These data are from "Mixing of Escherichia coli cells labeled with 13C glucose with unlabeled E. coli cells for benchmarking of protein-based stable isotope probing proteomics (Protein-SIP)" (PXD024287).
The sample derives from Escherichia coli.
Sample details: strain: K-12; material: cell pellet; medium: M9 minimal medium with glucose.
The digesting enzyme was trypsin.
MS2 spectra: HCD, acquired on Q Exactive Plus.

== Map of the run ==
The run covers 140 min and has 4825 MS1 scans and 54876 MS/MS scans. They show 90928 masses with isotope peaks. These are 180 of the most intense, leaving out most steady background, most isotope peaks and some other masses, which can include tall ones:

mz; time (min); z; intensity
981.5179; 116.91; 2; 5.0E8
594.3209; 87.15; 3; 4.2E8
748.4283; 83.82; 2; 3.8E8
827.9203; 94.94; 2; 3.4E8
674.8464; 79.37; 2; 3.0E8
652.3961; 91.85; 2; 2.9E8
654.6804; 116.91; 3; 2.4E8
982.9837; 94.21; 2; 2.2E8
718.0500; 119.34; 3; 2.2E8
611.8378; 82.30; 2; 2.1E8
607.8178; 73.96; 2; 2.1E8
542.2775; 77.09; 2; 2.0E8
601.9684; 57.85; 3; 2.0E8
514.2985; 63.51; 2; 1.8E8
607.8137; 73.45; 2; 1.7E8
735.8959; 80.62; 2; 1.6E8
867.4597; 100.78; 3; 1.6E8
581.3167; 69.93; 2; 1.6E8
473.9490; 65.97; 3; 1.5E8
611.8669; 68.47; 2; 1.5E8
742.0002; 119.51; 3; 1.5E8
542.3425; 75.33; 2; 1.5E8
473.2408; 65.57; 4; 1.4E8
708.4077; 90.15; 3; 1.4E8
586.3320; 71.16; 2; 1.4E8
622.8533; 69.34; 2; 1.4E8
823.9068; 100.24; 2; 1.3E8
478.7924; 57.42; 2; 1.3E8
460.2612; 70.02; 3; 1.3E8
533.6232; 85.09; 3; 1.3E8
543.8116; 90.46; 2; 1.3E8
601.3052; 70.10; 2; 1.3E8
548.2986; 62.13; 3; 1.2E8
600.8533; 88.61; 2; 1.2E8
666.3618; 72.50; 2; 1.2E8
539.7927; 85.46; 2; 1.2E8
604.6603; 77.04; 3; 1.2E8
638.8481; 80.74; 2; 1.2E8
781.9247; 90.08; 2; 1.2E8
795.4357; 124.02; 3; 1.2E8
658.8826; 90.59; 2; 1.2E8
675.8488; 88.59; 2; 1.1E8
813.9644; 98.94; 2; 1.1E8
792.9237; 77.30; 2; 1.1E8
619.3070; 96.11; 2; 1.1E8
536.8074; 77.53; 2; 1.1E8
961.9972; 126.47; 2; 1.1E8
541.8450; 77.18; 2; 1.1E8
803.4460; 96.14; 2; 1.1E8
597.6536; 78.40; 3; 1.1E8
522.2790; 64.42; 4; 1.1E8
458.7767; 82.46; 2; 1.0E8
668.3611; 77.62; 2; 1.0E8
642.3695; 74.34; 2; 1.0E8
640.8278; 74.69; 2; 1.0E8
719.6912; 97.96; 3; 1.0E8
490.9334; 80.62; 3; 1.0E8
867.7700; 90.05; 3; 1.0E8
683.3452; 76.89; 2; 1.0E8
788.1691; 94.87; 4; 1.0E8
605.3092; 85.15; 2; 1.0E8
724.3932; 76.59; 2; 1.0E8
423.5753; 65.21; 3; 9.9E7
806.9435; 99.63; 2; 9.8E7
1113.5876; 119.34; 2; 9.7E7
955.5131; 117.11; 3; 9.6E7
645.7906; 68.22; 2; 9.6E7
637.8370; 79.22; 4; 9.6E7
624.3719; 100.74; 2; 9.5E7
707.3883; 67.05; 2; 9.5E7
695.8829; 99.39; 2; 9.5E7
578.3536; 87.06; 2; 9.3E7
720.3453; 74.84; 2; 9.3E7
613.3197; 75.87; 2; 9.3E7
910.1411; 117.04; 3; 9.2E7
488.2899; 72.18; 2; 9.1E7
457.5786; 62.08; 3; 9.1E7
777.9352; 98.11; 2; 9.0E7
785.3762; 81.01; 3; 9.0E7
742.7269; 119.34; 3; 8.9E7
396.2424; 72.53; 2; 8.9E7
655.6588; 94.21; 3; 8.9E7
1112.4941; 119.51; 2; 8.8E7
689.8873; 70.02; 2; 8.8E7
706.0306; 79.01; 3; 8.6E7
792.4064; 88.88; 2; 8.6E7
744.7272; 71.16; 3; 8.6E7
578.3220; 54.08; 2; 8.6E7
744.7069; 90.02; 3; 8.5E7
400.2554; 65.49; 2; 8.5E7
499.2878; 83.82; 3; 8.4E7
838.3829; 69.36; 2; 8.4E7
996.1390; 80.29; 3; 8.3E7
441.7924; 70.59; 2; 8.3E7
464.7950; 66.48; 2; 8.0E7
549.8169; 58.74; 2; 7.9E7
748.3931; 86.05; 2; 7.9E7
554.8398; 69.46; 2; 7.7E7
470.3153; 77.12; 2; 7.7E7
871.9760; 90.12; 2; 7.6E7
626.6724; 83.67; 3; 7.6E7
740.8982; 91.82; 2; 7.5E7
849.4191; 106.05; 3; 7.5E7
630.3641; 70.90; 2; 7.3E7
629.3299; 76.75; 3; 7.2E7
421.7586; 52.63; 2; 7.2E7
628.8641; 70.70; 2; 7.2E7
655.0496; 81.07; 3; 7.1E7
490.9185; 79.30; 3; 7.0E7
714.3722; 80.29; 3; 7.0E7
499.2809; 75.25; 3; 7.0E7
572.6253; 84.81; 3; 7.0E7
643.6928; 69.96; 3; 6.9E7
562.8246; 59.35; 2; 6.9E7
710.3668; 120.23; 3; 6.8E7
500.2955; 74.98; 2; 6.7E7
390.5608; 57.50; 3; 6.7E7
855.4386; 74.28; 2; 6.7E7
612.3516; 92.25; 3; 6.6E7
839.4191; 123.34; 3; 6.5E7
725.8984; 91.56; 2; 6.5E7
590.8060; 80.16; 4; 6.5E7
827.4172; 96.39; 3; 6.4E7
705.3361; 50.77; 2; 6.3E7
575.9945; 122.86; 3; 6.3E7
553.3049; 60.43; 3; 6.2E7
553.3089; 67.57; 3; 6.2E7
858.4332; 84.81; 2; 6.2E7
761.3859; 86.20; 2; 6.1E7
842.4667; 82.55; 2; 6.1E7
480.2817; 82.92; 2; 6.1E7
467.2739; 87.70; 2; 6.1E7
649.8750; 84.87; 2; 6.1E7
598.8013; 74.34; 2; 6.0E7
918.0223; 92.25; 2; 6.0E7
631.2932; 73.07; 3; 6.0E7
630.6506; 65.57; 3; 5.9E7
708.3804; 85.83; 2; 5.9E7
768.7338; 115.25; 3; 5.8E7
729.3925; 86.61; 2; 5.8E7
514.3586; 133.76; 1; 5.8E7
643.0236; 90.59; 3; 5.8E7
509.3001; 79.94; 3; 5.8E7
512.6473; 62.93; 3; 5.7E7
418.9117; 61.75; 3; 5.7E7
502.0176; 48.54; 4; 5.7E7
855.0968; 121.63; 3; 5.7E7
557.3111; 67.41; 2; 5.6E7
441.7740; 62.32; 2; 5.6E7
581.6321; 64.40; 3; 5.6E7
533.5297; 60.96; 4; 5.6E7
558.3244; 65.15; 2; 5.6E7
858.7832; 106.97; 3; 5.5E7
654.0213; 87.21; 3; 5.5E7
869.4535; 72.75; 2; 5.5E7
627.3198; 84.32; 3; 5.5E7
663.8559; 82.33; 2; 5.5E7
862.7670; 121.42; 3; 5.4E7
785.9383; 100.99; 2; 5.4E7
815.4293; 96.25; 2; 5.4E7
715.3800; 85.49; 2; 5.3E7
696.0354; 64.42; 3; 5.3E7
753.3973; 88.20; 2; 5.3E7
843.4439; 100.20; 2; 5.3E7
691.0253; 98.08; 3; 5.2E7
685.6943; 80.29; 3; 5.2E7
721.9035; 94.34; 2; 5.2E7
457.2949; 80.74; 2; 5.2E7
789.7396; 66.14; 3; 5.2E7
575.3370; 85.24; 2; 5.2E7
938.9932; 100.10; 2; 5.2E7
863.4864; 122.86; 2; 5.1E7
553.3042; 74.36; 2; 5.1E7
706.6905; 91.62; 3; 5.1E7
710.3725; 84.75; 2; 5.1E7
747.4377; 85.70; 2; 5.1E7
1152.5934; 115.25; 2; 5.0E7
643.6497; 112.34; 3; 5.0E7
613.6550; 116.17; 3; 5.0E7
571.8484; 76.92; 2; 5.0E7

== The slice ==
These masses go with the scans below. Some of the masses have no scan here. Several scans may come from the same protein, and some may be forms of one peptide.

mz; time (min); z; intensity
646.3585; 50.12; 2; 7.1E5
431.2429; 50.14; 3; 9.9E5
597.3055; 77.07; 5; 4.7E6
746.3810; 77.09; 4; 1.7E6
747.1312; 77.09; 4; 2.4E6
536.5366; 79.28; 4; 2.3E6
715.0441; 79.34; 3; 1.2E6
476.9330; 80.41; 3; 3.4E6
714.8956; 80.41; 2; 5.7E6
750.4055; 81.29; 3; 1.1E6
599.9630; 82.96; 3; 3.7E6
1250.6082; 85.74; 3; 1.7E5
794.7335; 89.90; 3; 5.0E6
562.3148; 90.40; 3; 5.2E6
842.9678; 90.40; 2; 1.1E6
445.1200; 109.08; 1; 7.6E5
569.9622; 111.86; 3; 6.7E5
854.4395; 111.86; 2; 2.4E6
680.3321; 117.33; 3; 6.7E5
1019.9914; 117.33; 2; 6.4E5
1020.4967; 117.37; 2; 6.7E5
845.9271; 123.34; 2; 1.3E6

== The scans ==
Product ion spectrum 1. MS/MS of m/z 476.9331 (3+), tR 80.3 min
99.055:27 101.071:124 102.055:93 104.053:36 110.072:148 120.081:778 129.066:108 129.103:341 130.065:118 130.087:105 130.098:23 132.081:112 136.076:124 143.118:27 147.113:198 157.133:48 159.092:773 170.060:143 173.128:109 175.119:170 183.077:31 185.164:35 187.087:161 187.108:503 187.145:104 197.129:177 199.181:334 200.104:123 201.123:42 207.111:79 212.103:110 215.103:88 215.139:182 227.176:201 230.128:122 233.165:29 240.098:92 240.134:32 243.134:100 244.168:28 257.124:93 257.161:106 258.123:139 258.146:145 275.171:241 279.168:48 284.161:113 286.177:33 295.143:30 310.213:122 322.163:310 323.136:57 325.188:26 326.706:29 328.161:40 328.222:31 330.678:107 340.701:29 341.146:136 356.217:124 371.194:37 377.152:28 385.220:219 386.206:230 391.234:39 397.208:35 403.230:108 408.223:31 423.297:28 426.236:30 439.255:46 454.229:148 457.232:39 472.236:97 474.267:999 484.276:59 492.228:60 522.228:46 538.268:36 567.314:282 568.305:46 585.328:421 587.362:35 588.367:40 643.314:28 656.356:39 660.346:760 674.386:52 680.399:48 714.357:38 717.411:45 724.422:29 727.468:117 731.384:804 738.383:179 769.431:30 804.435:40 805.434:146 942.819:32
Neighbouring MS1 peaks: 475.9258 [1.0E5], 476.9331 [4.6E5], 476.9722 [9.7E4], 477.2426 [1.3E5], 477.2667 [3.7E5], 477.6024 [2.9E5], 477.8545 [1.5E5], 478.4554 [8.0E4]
Ion assignments: y1 +K (147.113), y2 +Q (275.171), y3 +Q (403.230), y4 +A (474.267), y5 +W (660.346), y5++ (330.678), y6 +A (731.384), b2 +LL (227.176), b3 +E (356.217), b4 +Q (484.276), b5 +T (585.328), y1-H2O (129.103), y1-NH3 (130.087), y2-H2O (257.161), y2-NH3 (258.146), y3-H2O (385.220), y3-NH3 (386.206), y5-NH3 (643.314), y5-NH3++ (322.163), y6-NH3 (714.357), b5-H2O (567.314), b5-NH3 (568.305), b6-H2O (680.399), a2 (199.181), a3 (328.222), int. TL-CO (187.145), int. TL-H2O (197.129), int. AQ (200.104), int. TL (215.139), int. AW-CO (230.128), int. LE (243.134), int. QQ (257.124), int. AW (258.123), int. TLA (286.177), int. AQQ (328.161), int. LEQ (371.194), imm Q (101.071), imm E (102.055), imm W (159.092)
Sequence: LLEQTLAWAQQK
Confidence in the match: 0.99
Protein: Bifunctional protein TrpGD (trpGD, P00904)

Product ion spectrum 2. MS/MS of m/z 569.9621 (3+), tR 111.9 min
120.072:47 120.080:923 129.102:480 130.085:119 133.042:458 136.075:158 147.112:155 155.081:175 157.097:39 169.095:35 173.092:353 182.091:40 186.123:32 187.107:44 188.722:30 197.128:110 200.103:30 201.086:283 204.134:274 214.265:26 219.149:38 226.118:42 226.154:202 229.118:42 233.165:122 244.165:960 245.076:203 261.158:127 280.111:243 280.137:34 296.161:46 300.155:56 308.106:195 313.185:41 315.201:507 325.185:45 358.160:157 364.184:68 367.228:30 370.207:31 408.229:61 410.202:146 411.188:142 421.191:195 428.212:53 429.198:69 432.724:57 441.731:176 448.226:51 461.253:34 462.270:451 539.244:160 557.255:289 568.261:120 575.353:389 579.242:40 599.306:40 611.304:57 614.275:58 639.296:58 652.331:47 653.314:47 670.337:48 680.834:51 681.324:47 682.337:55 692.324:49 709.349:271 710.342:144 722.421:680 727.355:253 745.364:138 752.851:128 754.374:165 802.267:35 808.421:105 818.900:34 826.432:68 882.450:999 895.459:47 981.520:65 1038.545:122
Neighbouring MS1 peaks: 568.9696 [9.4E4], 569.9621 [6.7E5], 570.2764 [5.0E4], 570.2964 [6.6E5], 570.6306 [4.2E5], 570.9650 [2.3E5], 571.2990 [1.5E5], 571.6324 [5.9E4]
Ion assignments: y1 +K (147.112), y2 +P (244.165), y3 +A (315.201), y4 +F (462.270), y5 +L (575.353), y6 +F (722.421), y7 +C(cam) (882.450), y7++ (441.731), y8 +V (981.520), y9 +G (1038.545), b2 +QA (200.103), b3 +L (313.185), b4 +D (428.212), b5 +E (557.255), b6 +L (670.337), b7 +G (727.355), b8 +V (826.432), y1-H2O (129.102), y1-NH3 (130.085), y2-H2O (226.154), b2-H2O (182.091), b3-NH3 (296.161), b4-H2O (410.202), b4-NH3 (411.188), b5-H2O (539.244), b6-H2O (652.331), b6-NH3 (653.314), b7-H2O (709.349), b8-H2O (808.421), int. GV (157.097), int. AP (169.095), int. LD (229.118), int. FL-CO (233.165), int. DE (245.076), int. FL (261.158), int. C(cam)F-CO (280.111), int. ALD (300.155), int. C(cam)F (308.106), int. LDE (358.160), int. FLF (408.229), int. C(cam)FL (421.191), int. ALDE (429.198), imm F (120.080), imm C(cam) (133.042)
Sequence: QALDELGVC(cam)FLFAPK
Confidence in the match: 0.99
Protein: Bifunctional protein TrpGD (trpGD, P00904)

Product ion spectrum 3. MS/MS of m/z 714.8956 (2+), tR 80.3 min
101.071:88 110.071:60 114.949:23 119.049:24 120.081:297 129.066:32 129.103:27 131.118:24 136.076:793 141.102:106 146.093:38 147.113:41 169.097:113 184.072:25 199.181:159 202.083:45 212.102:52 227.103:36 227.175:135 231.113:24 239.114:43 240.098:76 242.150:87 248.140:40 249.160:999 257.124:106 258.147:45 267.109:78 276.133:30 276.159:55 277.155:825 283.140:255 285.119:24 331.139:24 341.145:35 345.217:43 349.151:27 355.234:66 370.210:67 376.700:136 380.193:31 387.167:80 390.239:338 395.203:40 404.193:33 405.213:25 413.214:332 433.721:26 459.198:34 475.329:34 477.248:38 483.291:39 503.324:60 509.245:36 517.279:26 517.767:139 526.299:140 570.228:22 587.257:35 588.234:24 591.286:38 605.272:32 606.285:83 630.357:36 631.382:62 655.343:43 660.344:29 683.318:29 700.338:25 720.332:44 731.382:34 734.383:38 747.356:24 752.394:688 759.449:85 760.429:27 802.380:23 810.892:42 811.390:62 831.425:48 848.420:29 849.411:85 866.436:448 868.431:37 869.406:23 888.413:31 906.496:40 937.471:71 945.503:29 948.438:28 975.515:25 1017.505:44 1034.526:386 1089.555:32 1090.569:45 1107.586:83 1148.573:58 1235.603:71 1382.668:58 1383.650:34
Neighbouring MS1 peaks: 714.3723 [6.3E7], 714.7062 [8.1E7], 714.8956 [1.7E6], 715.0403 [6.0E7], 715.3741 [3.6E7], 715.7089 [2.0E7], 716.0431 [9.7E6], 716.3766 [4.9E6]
Same neutral mass as scan 1, in a different charge state and at about the same time. Recurring here: scan 1's b2, y1, y5 and y6.
Ion assignments: y1 +K (147.113), y5 (660.344), y6 +A (731.382), y8 +TL (945.503), b2 +LL (227.175), y1-H2O (129.103), y2-NH3 (258.147), a2 (199.181), imm Q (101.071)
Sequence: LLEQTLAWAQQK
Confidence in the match: 0.90
Protein: Bifunctional protein TrpGD (trpGD, P00904)
Probably mixed in: YLLLQQFSNPANPEIHEK (3+), giving b2 (277.155), b3 (390.239), y3 (413.214), b4 (503.324), y4 (526.299), b5 (631.382), y5 (655.343), y6 (752.394), y7 (866.436), y8 (937.471), y9 (1034.526), b9 (1107.586), y10 (1148.573), y11 (1235.603), y12 (1382.668)

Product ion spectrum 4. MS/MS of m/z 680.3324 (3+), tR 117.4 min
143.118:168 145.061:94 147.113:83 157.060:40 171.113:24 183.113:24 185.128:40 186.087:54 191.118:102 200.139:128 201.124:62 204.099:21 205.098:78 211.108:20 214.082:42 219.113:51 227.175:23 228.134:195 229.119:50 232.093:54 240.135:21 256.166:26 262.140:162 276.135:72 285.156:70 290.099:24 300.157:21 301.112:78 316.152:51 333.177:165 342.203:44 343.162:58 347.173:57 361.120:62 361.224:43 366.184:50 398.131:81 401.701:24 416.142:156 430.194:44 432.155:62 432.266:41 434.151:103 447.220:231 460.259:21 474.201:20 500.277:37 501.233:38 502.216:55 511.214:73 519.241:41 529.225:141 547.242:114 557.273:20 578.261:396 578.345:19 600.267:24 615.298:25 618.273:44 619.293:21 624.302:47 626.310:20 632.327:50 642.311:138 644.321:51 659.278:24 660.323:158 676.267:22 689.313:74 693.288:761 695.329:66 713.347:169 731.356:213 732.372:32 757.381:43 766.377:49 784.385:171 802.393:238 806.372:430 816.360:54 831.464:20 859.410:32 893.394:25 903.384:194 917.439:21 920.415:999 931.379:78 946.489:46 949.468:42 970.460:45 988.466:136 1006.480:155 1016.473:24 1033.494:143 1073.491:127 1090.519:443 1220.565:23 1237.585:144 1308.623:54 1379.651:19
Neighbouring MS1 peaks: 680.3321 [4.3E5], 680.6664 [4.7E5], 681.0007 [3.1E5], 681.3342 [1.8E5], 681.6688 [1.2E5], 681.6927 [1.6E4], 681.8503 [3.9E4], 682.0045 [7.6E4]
Ion assignments: y1 +K (147.113), y2 +D (262.140), y3 +A (333.177), y4 +N (447.220), y5 +M (578.261), y6 +D (693.288), y7 +L (806.372), y8 +N (920.415), y9 +I (1033.494), y10 +G (1090.519), y11 +F (1237.585), y11++ (619.293), y12 +A (1308.623), y13 +A (1379.651), b2 +SG (145.061), b3 +S (232.093), b5 +SD (434.151), b6 +L (547.242), b7 +L (660.323), b8 +A (731.356), b9 +A (802.393), b10 +F (949.468), b11 +G (1006.480), y3-NH3 (316.152), y4-NH3 (430.194), y6-NH3 (676.267), y8-NH3 (903.384), y9-NH3 (1016.473), y10-NH3 (1073.491), y11-NH3 (1220.565), b3-H2O (214.082), b4-H2O (301.112), b5-H2O (416.142), b6-H2O (529.225), b7-H2O (642.311), b8-H2O (713.347), b9-H2O (784.385), b11-H2O (988.466), a3 (204.099), a6 (519.241), a7 (632.327), int. GI-CO (143.118), int. GI (171.113), int. LA (185.128), int. NA (186.087), int. AF-CO (191.118), int. IN-CO (200.139), int. DL-CO (201.124), int. FG (205.098), int. AF (219.113), int. LL (227.175), int. IN (228.134), int. DL (229.119), int. LAA (256.166), int. AFG (276.135), int. GIN (285.156), int. SSD (290.099), int. DLL (342.203), int. NLD (343.162), int. AAFG (347.173), int. DMN (361.120), int. DMNA (432.155), int. NLDM (474.201)
Sequence: SGSSDLLAAFGINLDMNADK
Confidence in the match: 0.99
Protein: Bifunctional protein TrpGD (trpGD, P00904)

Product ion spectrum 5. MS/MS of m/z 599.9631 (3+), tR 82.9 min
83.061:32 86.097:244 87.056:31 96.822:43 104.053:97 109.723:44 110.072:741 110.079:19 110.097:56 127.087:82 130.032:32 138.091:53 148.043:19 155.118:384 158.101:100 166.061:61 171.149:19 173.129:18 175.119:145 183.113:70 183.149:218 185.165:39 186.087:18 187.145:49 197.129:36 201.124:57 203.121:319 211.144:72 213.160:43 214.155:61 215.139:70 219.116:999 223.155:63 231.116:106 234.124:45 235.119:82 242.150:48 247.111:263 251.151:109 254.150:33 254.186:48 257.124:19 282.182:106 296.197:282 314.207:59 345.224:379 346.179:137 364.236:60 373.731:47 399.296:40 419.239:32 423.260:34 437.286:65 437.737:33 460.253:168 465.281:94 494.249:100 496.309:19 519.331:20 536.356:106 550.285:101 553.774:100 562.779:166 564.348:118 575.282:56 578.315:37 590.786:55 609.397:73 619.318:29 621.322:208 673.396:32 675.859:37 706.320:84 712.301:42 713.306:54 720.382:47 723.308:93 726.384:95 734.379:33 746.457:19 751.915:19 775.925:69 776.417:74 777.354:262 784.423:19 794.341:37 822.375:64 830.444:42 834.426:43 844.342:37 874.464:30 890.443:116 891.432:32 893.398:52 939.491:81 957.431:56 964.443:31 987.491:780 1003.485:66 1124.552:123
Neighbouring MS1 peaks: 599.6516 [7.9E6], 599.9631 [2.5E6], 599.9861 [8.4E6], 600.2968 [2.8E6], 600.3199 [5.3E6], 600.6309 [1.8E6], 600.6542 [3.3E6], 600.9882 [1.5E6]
Ion assignments: y1 +R (175.119), y3 +LM (419.239), y4 +M (550.285), y5 +A (621.322), y6 +V (720.382), y7 +N (834.426), b8 (723.308), b9 +V (822.375), b10 +A (893.398), b11 +A (964.443), imm L/I (86.097), imm N (87.056), imm M (104.053), imm H (110.072)
Sequence: GDAAHEAAVAANVAMLMR
Confidence in the match: 0.99
Protein: Bifunctional protein TrpGD (trpGD, P00904)
Probably mixed in: M(ox)VVTLIHPIAMDDGLR (3+), giving b2 (247.111), y3 (345.224), b3 (346.179), y4 (460.253), b6 (673.396), y6 (706.320), y7 (777.354), y8 (890.443), y9 (987.491), y10 (1124.552)

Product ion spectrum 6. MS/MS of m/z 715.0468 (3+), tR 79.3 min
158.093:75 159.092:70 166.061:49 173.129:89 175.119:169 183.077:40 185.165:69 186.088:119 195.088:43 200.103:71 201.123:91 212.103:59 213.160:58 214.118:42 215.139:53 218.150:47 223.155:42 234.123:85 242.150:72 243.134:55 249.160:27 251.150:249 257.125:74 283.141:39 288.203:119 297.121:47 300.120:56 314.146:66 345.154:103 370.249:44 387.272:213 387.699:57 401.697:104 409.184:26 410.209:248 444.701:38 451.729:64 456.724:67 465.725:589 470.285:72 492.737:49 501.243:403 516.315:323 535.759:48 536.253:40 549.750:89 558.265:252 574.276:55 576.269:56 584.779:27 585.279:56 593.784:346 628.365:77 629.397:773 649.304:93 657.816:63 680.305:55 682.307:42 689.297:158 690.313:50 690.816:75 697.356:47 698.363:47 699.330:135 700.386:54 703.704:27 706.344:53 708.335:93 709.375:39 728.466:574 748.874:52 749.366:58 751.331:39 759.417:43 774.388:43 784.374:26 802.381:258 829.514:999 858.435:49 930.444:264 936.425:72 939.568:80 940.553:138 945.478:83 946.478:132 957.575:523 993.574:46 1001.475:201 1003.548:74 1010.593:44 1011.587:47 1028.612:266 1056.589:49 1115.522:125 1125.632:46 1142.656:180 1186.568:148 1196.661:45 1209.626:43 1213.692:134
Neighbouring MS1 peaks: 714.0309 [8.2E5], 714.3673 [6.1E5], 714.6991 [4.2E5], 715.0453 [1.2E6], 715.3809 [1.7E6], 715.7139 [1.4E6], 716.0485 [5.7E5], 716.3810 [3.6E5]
Ion assignments: y1 +R (175.119), y2 +L (288.203), y3 +V (387.272), y4 +E (516.315), y5 +L (629.397), y6 +V (728.466), y7 +T (829.514), y8 +Q (957.575), y9 +A (1028.612), y10 +N (1142.656), y11 +A (1213.692), b2 +LH (251.150), b5 +GHE (574.276), b6 +D (689.297), b6++ (345.154), b7 +L (802.381), b7++ (401.697), b8 +Q (930.444), b8++ (465.725), b9 +A (1001.475), b9++ (501.243), b10 +N (1115.522), b10++ (558.265), b11 +A (1186.568), b11++ (593.784), b12++ +Q (657.816), b13++ +T (708.335), y1-NH3 (158.093), y3-NH3 (370.249), y8-H2O (939.568), y8-NH3 (940.553), y8-H2O++ (470.285), y9-H2O (1010.593), y9-NH3 (1011.587), y10-NH3 (1125.632), y11-NH3 (1196.661), b7-H2O (784.374), b8-H2O++ (456.724), b10-NH3++ (549.750), b11-H2O++ (584.779), b12-NH3++ (649.304), b13-H2O++ (699.330), b14-H2O++ (748.874), a2 (223.155), a7 (774.388), precursor-NH3+++ (709.375), int. TV-CO (173.129), int. VL-CO (185.165), int. AN (186.088), int. HG (195.088), int. QA (200.103), int. TV (201.123), int. VL (213.160), int. LE-CO (215.139), int. LQ (242.150), int. LE (243.134), int. ANA (257.125), int. QAN (314.146)
Sequence: LHGHEDLQANAQTVLEVLR
Confidence in the match: 0.99
Protein: Bifunctional protein TrpGD (trpGD, P00904)

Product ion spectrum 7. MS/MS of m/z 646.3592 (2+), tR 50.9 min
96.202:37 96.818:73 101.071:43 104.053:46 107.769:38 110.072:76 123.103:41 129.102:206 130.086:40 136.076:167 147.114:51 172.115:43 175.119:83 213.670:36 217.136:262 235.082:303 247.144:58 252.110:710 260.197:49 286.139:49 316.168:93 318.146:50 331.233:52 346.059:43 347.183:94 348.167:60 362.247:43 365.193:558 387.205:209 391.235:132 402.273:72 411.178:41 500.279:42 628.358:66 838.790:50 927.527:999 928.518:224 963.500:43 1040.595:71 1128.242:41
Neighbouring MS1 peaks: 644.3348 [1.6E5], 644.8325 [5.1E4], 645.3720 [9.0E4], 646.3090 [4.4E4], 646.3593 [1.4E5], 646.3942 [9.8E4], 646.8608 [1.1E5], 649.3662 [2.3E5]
Ion assignments: y1 +R (175.119), y8 (927.527), b2 +NH (252.110), b3 +I (365.193), b2-NH3 (235.082), b3-H2O (347.183), b3-NH3 (348.167), imm Q (101.071), imm H (110.072)
Sequence: NHIPAQTLIER
Confidence in the match: 0.90
Protein: Bifunctional protein TrpGD (trpGD, P00904)

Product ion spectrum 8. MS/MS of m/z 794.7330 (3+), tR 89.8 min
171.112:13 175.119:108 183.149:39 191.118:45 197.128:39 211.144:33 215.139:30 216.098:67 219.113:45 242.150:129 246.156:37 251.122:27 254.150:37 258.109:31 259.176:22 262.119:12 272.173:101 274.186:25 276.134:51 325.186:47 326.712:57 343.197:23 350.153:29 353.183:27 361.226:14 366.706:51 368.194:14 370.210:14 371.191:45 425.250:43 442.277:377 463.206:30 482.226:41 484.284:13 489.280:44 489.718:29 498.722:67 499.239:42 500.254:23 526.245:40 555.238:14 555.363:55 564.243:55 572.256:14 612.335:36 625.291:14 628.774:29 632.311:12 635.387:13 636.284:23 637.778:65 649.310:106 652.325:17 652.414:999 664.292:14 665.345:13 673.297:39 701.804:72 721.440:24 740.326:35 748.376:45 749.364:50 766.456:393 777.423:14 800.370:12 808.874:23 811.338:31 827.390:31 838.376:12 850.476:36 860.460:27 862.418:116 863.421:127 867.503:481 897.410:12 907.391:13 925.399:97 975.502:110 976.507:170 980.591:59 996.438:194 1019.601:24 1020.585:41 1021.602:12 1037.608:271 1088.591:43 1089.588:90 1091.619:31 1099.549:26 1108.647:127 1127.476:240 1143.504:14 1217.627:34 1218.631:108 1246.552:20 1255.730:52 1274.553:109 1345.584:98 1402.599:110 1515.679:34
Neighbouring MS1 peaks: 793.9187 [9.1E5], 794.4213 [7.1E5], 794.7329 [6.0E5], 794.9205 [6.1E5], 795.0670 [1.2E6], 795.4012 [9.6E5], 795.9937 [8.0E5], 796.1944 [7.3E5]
Ion assignments: y1 +R (175.119), y2 +A (246.156), y4 +PV (442.277), y5 +L (555.363), y6 +P (652.414), y6++ (326.712), y7 +N (766.456), y8 +T (867.503), y9 +L (980.591), y10 +G (1037.608), y11 +A (1108.647), y12 +F (1255.730), b6 (625.291), b7 +D (740.326), b9 +GQ (925.399), b9++ (463.206), b10 +A (996.438), b10++ (498.722), b11 +M (1127.476), b11++ (564.243), b12 +F (1274.553), b12++ (637.778), b13 +A (1345.584), b13++ (673.297), b14 +G (1402.599), b14++ (701.804), b15 +L (1515.679), b16++ +T (808.874), y4-NH3 (425.250), y6-NH3 (635.387), y8-NH3 (850.476), y10-H2O (1019.601), y10-NH3 (1020.585), y11-NH3 (1091.619), b9-H2O (907.391), b10-H2O++ (489.718), b11-H2O++ (555.238), b12-H2O++ (628.774), b13-H2O++ (664.292), b16-NH3++ (800.370), a9 (897.410), a12 (1246.552), int. GL (171.112), int. PL-CO (183.149), int. FA-CO (191.118), int. PV (197.128), int. PL (211.144), int. LT (215.139), int. TN (216.098), int. FA (219.113), int. AGL (242.150), int. FAG (276.134), int. NPL (325.186), int. AGLT (343.197), int. AMF (350.153)
Sequence: ASSIEHDGQAMFAGLTNPLPVAR
Confidence in the match: 0.99
Protein: Bifunctional protein TrpGD (trpGD, P00904)

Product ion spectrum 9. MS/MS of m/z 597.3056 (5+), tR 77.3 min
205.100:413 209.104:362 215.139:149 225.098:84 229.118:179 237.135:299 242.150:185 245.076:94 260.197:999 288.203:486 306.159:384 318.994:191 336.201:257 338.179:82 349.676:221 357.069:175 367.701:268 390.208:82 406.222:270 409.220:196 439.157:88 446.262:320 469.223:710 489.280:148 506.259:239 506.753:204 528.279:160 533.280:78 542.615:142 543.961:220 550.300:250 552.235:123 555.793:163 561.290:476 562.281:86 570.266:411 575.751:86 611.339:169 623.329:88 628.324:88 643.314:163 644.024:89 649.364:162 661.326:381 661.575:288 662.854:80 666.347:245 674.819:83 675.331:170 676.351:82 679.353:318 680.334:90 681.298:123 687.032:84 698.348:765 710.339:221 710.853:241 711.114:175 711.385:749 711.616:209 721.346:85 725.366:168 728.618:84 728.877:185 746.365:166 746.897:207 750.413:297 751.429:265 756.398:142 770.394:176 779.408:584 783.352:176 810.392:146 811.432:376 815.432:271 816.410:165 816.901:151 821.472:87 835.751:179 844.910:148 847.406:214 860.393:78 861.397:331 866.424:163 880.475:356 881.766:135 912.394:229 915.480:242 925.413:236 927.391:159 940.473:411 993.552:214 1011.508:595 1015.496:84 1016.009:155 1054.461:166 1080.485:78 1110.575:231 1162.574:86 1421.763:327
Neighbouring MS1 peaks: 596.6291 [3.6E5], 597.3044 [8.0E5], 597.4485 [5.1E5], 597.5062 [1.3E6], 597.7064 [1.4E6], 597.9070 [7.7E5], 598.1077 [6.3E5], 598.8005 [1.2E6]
Ion assignments: y2 +IK (260.197), y4 +GE (446.262), y5 +D (561.290), y6 +H (698.348), y6++ (349.676), y7 +L (811.432), y7++ (406.222), y8 +E (940.473), y9 +A (1011.508), y9++ (506.259), y10 +V (1110.575), y10++ (555.793), y12++ +TI (662.854), y13 +P (1421.763), y13++ (711.385), y14++ +A (746.897), y15++ +H (815.432), y15+++ (543.961), y17++ +SL (915.480), y24+++ (835.751), b3 +AAV (242.150), b8 (679.353), b9 +M (810.392), b10 +D (925.413), b11 +E (1054.461), y6-H2O (680.334), int. HAP (306.159), int. VVH (336.201), int. SLHA (409.220), int. HDGE (439.157), int. PTIVAE (611.339)
Sequence: AAVVHSGGMDEVSLHAPTIVAELHDGEIK
Confidence in the match: 0.99
Protein: Bifunctional protein TrpGD (trpGD, P00904)

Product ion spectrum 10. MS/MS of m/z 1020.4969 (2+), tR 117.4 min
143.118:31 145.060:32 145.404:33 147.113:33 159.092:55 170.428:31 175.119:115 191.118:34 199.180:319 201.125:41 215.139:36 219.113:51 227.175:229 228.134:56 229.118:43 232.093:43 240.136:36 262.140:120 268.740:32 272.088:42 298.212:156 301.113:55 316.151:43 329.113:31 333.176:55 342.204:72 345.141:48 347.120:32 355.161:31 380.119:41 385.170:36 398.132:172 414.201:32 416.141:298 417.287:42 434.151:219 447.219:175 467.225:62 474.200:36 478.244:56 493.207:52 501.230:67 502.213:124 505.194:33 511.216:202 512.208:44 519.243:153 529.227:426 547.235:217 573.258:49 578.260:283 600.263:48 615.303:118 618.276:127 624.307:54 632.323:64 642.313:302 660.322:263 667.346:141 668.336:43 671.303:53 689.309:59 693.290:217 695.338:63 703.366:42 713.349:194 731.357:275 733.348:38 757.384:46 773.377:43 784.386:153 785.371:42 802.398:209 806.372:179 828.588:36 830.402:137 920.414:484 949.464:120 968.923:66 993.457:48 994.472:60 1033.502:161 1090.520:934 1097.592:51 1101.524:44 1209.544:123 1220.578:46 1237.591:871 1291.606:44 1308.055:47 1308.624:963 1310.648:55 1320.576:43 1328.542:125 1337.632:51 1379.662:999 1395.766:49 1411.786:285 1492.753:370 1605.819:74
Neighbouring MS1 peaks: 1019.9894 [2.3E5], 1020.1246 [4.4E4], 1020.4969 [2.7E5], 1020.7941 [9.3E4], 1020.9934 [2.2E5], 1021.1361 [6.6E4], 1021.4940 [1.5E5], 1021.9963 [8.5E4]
Ion assignments: y1 +K (147.113), y2 +D (262.140), y3 +A (333.176), y4 +N (447.219), y5 +M (578.260), y6 +D (693.290), y7 +L (806.372), y8 +N (920.414), y9 +I (1033.502), y10 +G (1090.520), y11 +F (1237.591), y12 +A (1308.624), y13 +A (1379.662), y14 +L (1492.753), y15 +L (1605.819), b2 +SG (145.060), b3 +S (232.093), b5 +SD (434.151), b6 +L (547.235), b7 +L (660.322), b8 +A (731.357), b9 +A (802.398), b10 +F (949.464), y3-NH3 (316.151), y12-NH3 (1291.606), b4-H2O (301.113), b5-H2O (416.141), b6-H2O (529.227), b7-H2O (642.313), b8-H2O (713.349), b9-H2O (784.386), a6 (519.243), a7 (632.323), a8 (703.366), int. AF-CO (191.118), int. LL-CO (199.180), int. DL-CO (201.125), int. AF (219.113), int. LL (227.175), int. IN (228.134), int. DL (229.118), int. LLA (298.212), int. DLL (342.204), int. GSSD (347.120), int. NLDM (474.200)
Sequence: SGSSDLLAAFGINLDMNADK picked at isotope +1
Confidence in the match: 0.99
Protein: Bifunctional protein TrpGD (trpGD, P00904)

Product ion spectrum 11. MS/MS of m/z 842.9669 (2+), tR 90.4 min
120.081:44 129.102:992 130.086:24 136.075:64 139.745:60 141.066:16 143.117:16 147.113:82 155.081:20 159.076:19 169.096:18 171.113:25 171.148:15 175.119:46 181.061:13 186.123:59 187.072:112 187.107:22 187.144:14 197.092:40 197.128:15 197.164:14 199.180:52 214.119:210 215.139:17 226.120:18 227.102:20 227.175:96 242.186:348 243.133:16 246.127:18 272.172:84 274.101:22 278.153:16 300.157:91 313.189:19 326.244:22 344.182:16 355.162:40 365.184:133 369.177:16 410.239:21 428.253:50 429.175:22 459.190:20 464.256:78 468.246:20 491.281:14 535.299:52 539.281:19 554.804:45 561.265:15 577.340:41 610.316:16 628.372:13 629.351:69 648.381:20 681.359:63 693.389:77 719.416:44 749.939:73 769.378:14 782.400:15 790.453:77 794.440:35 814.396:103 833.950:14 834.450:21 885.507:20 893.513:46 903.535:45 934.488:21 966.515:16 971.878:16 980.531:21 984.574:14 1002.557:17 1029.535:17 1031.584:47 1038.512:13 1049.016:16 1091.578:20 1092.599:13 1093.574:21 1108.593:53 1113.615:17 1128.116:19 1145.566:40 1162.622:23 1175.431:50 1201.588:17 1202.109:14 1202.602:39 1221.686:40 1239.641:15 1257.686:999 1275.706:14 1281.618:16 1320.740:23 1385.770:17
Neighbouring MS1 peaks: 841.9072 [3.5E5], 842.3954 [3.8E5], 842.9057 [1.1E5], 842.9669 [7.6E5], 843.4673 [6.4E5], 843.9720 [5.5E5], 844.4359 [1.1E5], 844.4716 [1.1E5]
Ion assignments: y1 +K (147.113), y2 +M (278.153), y3 +S (365.184), y4 +V (464.256), y5 +L (577.340), y6 +A (648.381), y7 +A (719.416), y8 +A (790.453), y9 +L (903.535), y10 +Q (1031.584), y12 +PE (1257.686), y12++ (629.351), y13 +K (1385.770), y13++ (693.389), y14++ +L (749.939), b2 +GE (187.072), b3 +L (300.157), b4 +K (428.253), b7 +PEQ (782.400), b9 +LA (966.515), b11 +AA (1108.593), b11++ (554.804), b12 +L (1221.686), b13 +V (1320.740), y1-H2O (129.102), y1-NH3 (130.086), y9-H2O (885.507), b4-H2O (410.239), b11-NH3 (1091.578), a2 (159.076), precursor-H2O++ (833.950), precursor-NH3++ (834.450), int. VS-H2O (169.096), int. VS (187.107), int. AAA (214.119), int. EL-CO (215.139), int. PE (227.102), int. LK (242.186), int. EL (243.133), int. QLA (313.189), int. PEQ (355.162), int. PEQL (468.246), int. PEQLA (539.281), int. PEQLAA (610.316)
Sequence: GELKPEQLAAALVSMK
Confidence in the match: 0.99
Protein: Bifunctional protein TrpGD (trpGD, P00904)

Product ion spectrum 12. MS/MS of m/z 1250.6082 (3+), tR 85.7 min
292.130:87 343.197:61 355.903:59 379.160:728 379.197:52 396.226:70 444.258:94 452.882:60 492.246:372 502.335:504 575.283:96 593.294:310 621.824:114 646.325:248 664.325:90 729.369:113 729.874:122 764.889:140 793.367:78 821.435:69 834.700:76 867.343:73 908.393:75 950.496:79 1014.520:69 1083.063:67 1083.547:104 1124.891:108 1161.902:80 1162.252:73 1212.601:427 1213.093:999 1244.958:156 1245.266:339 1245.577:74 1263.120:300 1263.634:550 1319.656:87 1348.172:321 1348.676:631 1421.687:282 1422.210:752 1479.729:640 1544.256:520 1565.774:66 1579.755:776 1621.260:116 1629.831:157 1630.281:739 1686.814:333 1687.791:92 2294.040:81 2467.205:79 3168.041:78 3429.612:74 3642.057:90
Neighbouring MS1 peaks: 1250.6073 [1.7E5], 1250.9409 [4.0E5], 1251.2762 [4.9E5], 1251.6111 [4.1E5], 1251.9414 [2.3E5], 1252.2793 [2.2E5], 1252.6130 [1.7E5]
Ion assignments: y4 (502.335), y7++ +NRD (444.258), y10++ +PEE (621.824), y13++ +GGT (729.369), y14++ +A (764.889), y15++ +L (821.435), y21++ (1212.601), y22++ +T (1263.120), y23++ +L (1319.656), y24++ +G (1348.172), y25++ +F (1421.687), b3 +SYQ (379.160), b4 +L (492.246), b5 +T (593.294), b6 +A (664.325), b7 +E (793.367), b8 +D (908.393), y29-NH3++ (1621.260), b5-H2O (575.283), b6-H2O (646.325), b23-H2O++ (1245.577), int. QLT (343.197), y13++ 13C (729.874), y21++ 13C (1213.093), y24++ 13C (1348.676)
Sequence: SYQLTAEDFGLTPYHQEQLAGGTPEENRDILTR
Confidence in the match: 0.99
Protein: Bifunctional protein TrpGD (trpGD, P00904)

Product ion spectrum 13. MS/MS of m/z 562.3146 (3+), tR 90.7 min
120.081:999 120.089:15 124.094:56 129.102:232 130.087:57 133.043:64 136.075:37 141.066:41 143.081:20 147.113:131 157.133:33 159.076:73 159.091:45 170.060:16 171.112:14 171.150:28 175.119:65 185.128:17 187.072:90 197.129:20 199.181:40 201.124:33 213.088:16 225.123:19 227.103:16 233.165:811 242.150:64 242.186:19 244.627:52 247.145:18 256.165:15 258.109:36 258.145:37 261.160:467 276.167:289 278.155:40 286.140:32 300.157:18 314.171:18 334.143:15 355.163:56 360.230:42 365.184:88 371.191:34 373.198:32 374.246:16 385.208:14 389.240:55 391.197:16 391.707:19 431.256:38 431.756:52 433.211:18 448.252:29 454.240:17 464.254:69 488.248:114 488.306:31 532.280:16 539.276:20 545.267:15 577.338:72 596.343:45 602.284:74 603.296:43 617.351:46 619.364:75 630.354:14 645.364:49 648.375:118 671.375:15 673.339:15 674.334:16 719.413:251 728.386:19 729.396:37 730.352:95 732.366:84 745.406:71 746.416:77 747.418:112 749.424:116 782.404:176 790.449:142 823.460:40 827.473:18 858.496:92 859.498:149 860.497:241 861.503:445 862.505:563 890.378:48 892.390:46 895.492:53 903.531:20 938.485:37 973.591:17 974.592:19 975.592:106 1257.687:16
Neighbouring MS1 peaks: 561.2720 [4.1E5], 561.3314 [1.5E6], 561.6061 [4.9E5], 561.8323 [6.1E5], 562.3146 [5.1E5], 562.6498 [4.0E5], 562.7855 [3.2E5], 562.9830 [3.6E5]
Same neutral mass as scan 11, at another charge and at about the same time. Shared peaks include scan 11's y3, y4, y5, y6, y7, y8, y9 and y12.
Ion assignments: y1 +K (147.113), y2 +M (278.155), y3 +S (365.184), y4 +V (464.254), y5 +L (577.338), y6 +A (648.375), y7 +A (719.413), y8 +A (790.449), y9 +L (903.531), y12 +PEQ (1257.687), b2 +GE (187.072), b3 +L (300.157), b7 (782.404), b7++ (391.707), b8 +L (895.492), b8++ (448.252), y1-H2O (129.102), y1-NH3 (130.087), a2 (159.076)
Sequence: GELKPEQLAAALVSMK
Confidence in the match: 0.99
Protein: Bifunctional protein TrpGD (trpGD, P00904)

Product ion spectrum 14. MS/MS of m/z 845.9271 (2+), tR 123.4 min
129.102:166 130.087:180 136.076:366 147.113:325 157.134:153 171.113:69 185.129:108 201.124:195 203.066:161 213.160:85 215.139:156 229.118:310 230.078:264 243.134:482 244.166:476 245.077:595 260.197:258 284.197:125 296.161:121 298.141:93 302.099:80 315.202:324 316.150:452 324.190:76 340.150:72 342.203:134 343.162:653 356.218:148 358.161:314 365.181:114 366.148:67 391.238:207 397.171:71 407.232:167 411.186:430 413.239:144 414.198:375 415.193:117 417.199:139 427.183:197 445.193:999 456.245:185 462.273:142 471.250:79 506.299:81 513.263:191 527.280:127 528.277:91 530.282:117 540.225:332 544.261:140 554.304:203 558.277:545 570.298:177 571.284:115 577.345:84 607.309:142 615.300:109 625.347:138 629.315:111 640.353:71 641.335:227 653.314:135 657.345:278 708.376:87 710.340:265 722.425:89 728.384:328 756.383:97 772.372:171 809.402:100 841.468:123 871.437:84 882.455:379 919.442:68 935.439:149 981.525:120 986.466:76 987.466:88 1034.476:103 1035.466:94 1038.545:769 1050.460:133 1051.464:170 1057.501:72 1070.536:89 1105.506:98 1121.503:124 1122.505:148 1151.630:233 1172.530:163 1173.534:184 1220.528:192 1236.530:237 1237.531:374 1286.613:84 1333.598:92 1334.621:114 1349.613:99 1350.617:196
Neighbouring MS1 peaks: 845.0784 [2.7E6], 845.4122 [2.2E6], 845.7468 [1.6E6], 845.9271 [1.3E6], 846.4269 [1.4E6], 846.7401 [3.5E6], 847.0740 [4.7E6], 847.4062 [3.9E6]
Relative to scan 2, this peptide measures about 17.02 Da lighter. Shared peaks include scan 2's y1, y2, y3, y4, y6, y7, y8 and y9. Moved by the same mass: that scan's b3 to 296.161, b4 to 411.186, b5 to 540.225, b6 to 653.314, b7 to 710.340.
Ion assignments: y1 +K (147.113), y2 +P (244.166), y3 +A (315.202), y4 +F (462.273), y6 +FL (722.425), y7 +C(cam) (882.455), y8 +V (981.525), y9 +G (1038.545), y10 +L (1151.630), b3 +(pyro)-QAL (296.161), b4 +D (411.186), b5 +E (540.225), b6 +L (653.314), b7 +G (710.340), b8 +V (809.402), y1-H2O (129.102), y1-NH3 (130.087), int. LDE-H2O (340.150), int. LDE (358.161)
Sequence: (pyro)-QALDELGVC(cam)FLFAPK
Confidence in the match: 0.99
Protein: Bifunctional protein TrpGD (trpGD, P00904)

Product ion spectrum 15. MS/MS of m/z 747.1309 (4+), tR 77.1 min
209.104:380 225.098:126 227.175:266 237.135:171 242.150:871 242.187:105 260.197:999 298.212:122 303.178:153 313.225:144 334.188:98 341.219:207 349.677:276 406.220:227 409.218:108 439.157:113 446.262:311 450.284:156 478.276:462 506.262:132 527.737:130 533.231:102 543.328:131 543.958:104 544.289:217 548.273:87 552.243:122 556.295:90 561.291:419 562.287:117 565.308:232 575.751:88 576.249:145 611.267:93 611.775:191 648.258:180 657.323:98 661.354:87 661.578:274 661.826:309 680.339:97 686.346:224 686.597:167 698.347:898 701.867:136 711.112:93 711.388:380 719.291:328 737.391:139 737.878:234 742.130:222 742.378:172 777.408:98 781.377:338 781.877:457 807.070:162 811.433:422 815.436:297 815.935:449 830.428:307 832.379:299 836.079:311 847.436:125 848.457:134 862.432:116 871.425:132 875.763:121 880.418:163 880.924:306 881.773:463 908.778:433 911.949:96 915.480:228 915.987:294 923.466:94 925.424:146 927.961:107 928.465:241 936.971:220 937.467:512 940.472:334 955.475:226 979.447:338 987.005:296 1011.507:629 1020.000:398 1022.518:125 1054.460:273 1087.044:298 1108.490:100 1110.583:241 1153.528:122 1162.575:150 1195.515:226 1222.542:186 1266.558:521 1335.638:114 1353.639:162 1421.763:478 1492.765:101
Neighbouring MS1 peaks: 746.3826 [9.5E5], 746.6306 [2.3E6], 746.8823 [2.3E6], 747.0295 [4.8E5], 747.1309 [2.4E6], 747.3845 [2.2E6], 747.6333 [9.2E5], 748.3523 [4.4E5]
Ion assignments: y2 +IK (260.197), y4 +GE (446.262), y5 +D (561.291), y6 +H (698.347), y6++ (349.677), y7 +L (811.433), y7++ (406.220), y8 +E (940.472), y9 +A (1011.507), y9++ (506.262), y10 +V (1110.583), y13 +PTI (1421.763), y13++ (711.388), y15++ +HA (815.436), y15+++ (543.958), y17++ +SL (915.480), y20++ +DEV (1087.044), b3 +AAV (242.150), b4 +V (341.219), b5 +H (478.276), b6 +S (565.308), b10 (925.424), b11 +E (1054.460), b11++ (527.737), b12 +V (1153.528), b14 +SL (1353.639), b16++ +HA (781.377), b18++ +PT (880.418), b19++ +I (936.971), y2-H2O (242.187), y6-H2O (680.339), b8-H2O (661.354), b13-H2O (1222.542), b13-H2O++ (611.775), b14-H2O (1335.638), b18-H2O++ (871.425), b19-H2O++ (927.961), a4 (313.225), a5 (450.284), precursor-NH3++++ (742.130), int. HA (209.104), int. HS (225.098), int. VH (237.135), int. SLHA (409.218), int. HDGE (439.157), y15+++ 13C (544.289), precursor-NH3++++ 13C (742.378), b16++ 13C (781.877), y15++ 13C (815.935), b18++ 13C (880.924), y17++ 13C (915.987), b19-H2O++ 13C (928.465), b19++ 13C (937.467)
Sequence: AAVVHSGGMDEVSLHAPTIVAELHDGEIK picked at isotope +3
Confidence in the match: 0.99
Protein: Bifunctional protein TrpGD (trpGD, P00904)

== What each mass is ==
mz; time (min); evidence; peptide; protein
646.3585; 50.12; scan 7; NHIPAQTLIER; trpGD
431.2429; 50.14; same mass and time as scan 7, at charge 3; NHIPAQTLIER; trpGD
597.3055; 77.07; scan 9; AAVVHSGGMDEVSLHAPTIVAELHDGEIK; trpGD
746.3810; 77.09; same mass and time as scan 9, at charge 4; AAVVHSGGMDEVSLHAPTIVAELHDGEIK; trpGD
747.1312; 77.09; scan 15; AAVVHSGGMDEVSLHAPTIVAELHDGEIK picked at isotope +3; trpGD
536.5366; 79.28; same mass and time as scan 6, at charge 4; LHGHEDLQANAQTVLEVLR; trpGD
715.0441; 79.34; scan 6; LHGHEDLQANAQTVLEVLR; trpGD
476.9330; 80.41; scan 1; LLEQTLAWAQQK; trpGD
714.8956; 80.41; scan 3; LLEQTLAWAQQK; trpGD
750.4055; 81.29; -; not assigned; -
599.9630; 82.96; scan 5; GDAAHEAAVAANVAMLMR; trpGD
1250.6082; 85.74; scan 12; SYQLTAEDFGLTPYHQEQLAGGTPEENRDILTR; trpGD
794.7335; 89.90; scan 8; ASSIEHDGQAMFAGLTNPLPVAR; trpGD
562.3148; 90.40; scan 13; GELKPEQLAAALVSMK; trpGD
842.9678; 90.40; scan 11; GELKPEQLAAALVSMK; trpGD
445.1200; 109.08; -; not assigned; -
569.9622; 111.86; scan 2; QALDELGVC(cam)FLFAPK; trpGD
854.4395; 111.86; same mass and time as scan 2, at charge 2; QALDELGVC(cam)FLFAPK; trpGD
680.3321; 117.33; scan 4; SGSSDLLAAFGINLDMNADK; trpGD
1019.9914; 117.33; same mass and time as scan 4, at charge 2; SGSSDLLAAFGINLDMNADK; trpGD
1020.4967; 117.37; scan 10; SGSSDLLAAFGINLDMNADK picked at isotope +1; trpGD
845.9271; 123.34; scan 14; (pyro)-QALDELGVC(cam)FLFAPK; trpGD

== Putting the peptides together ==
- Scans 1, 2, 3, 4, 5, 6, 7, 8, 9, 10, 11, 12, 13, 14 and 15: 10 peptides of Bifunctional protein TrpGD (trpGD, P00904). These scans cover residues 33-43, 109-131, 182-193, 228-243, 316-335, 338-352, 413-474 and 480-516 of its 531 residues.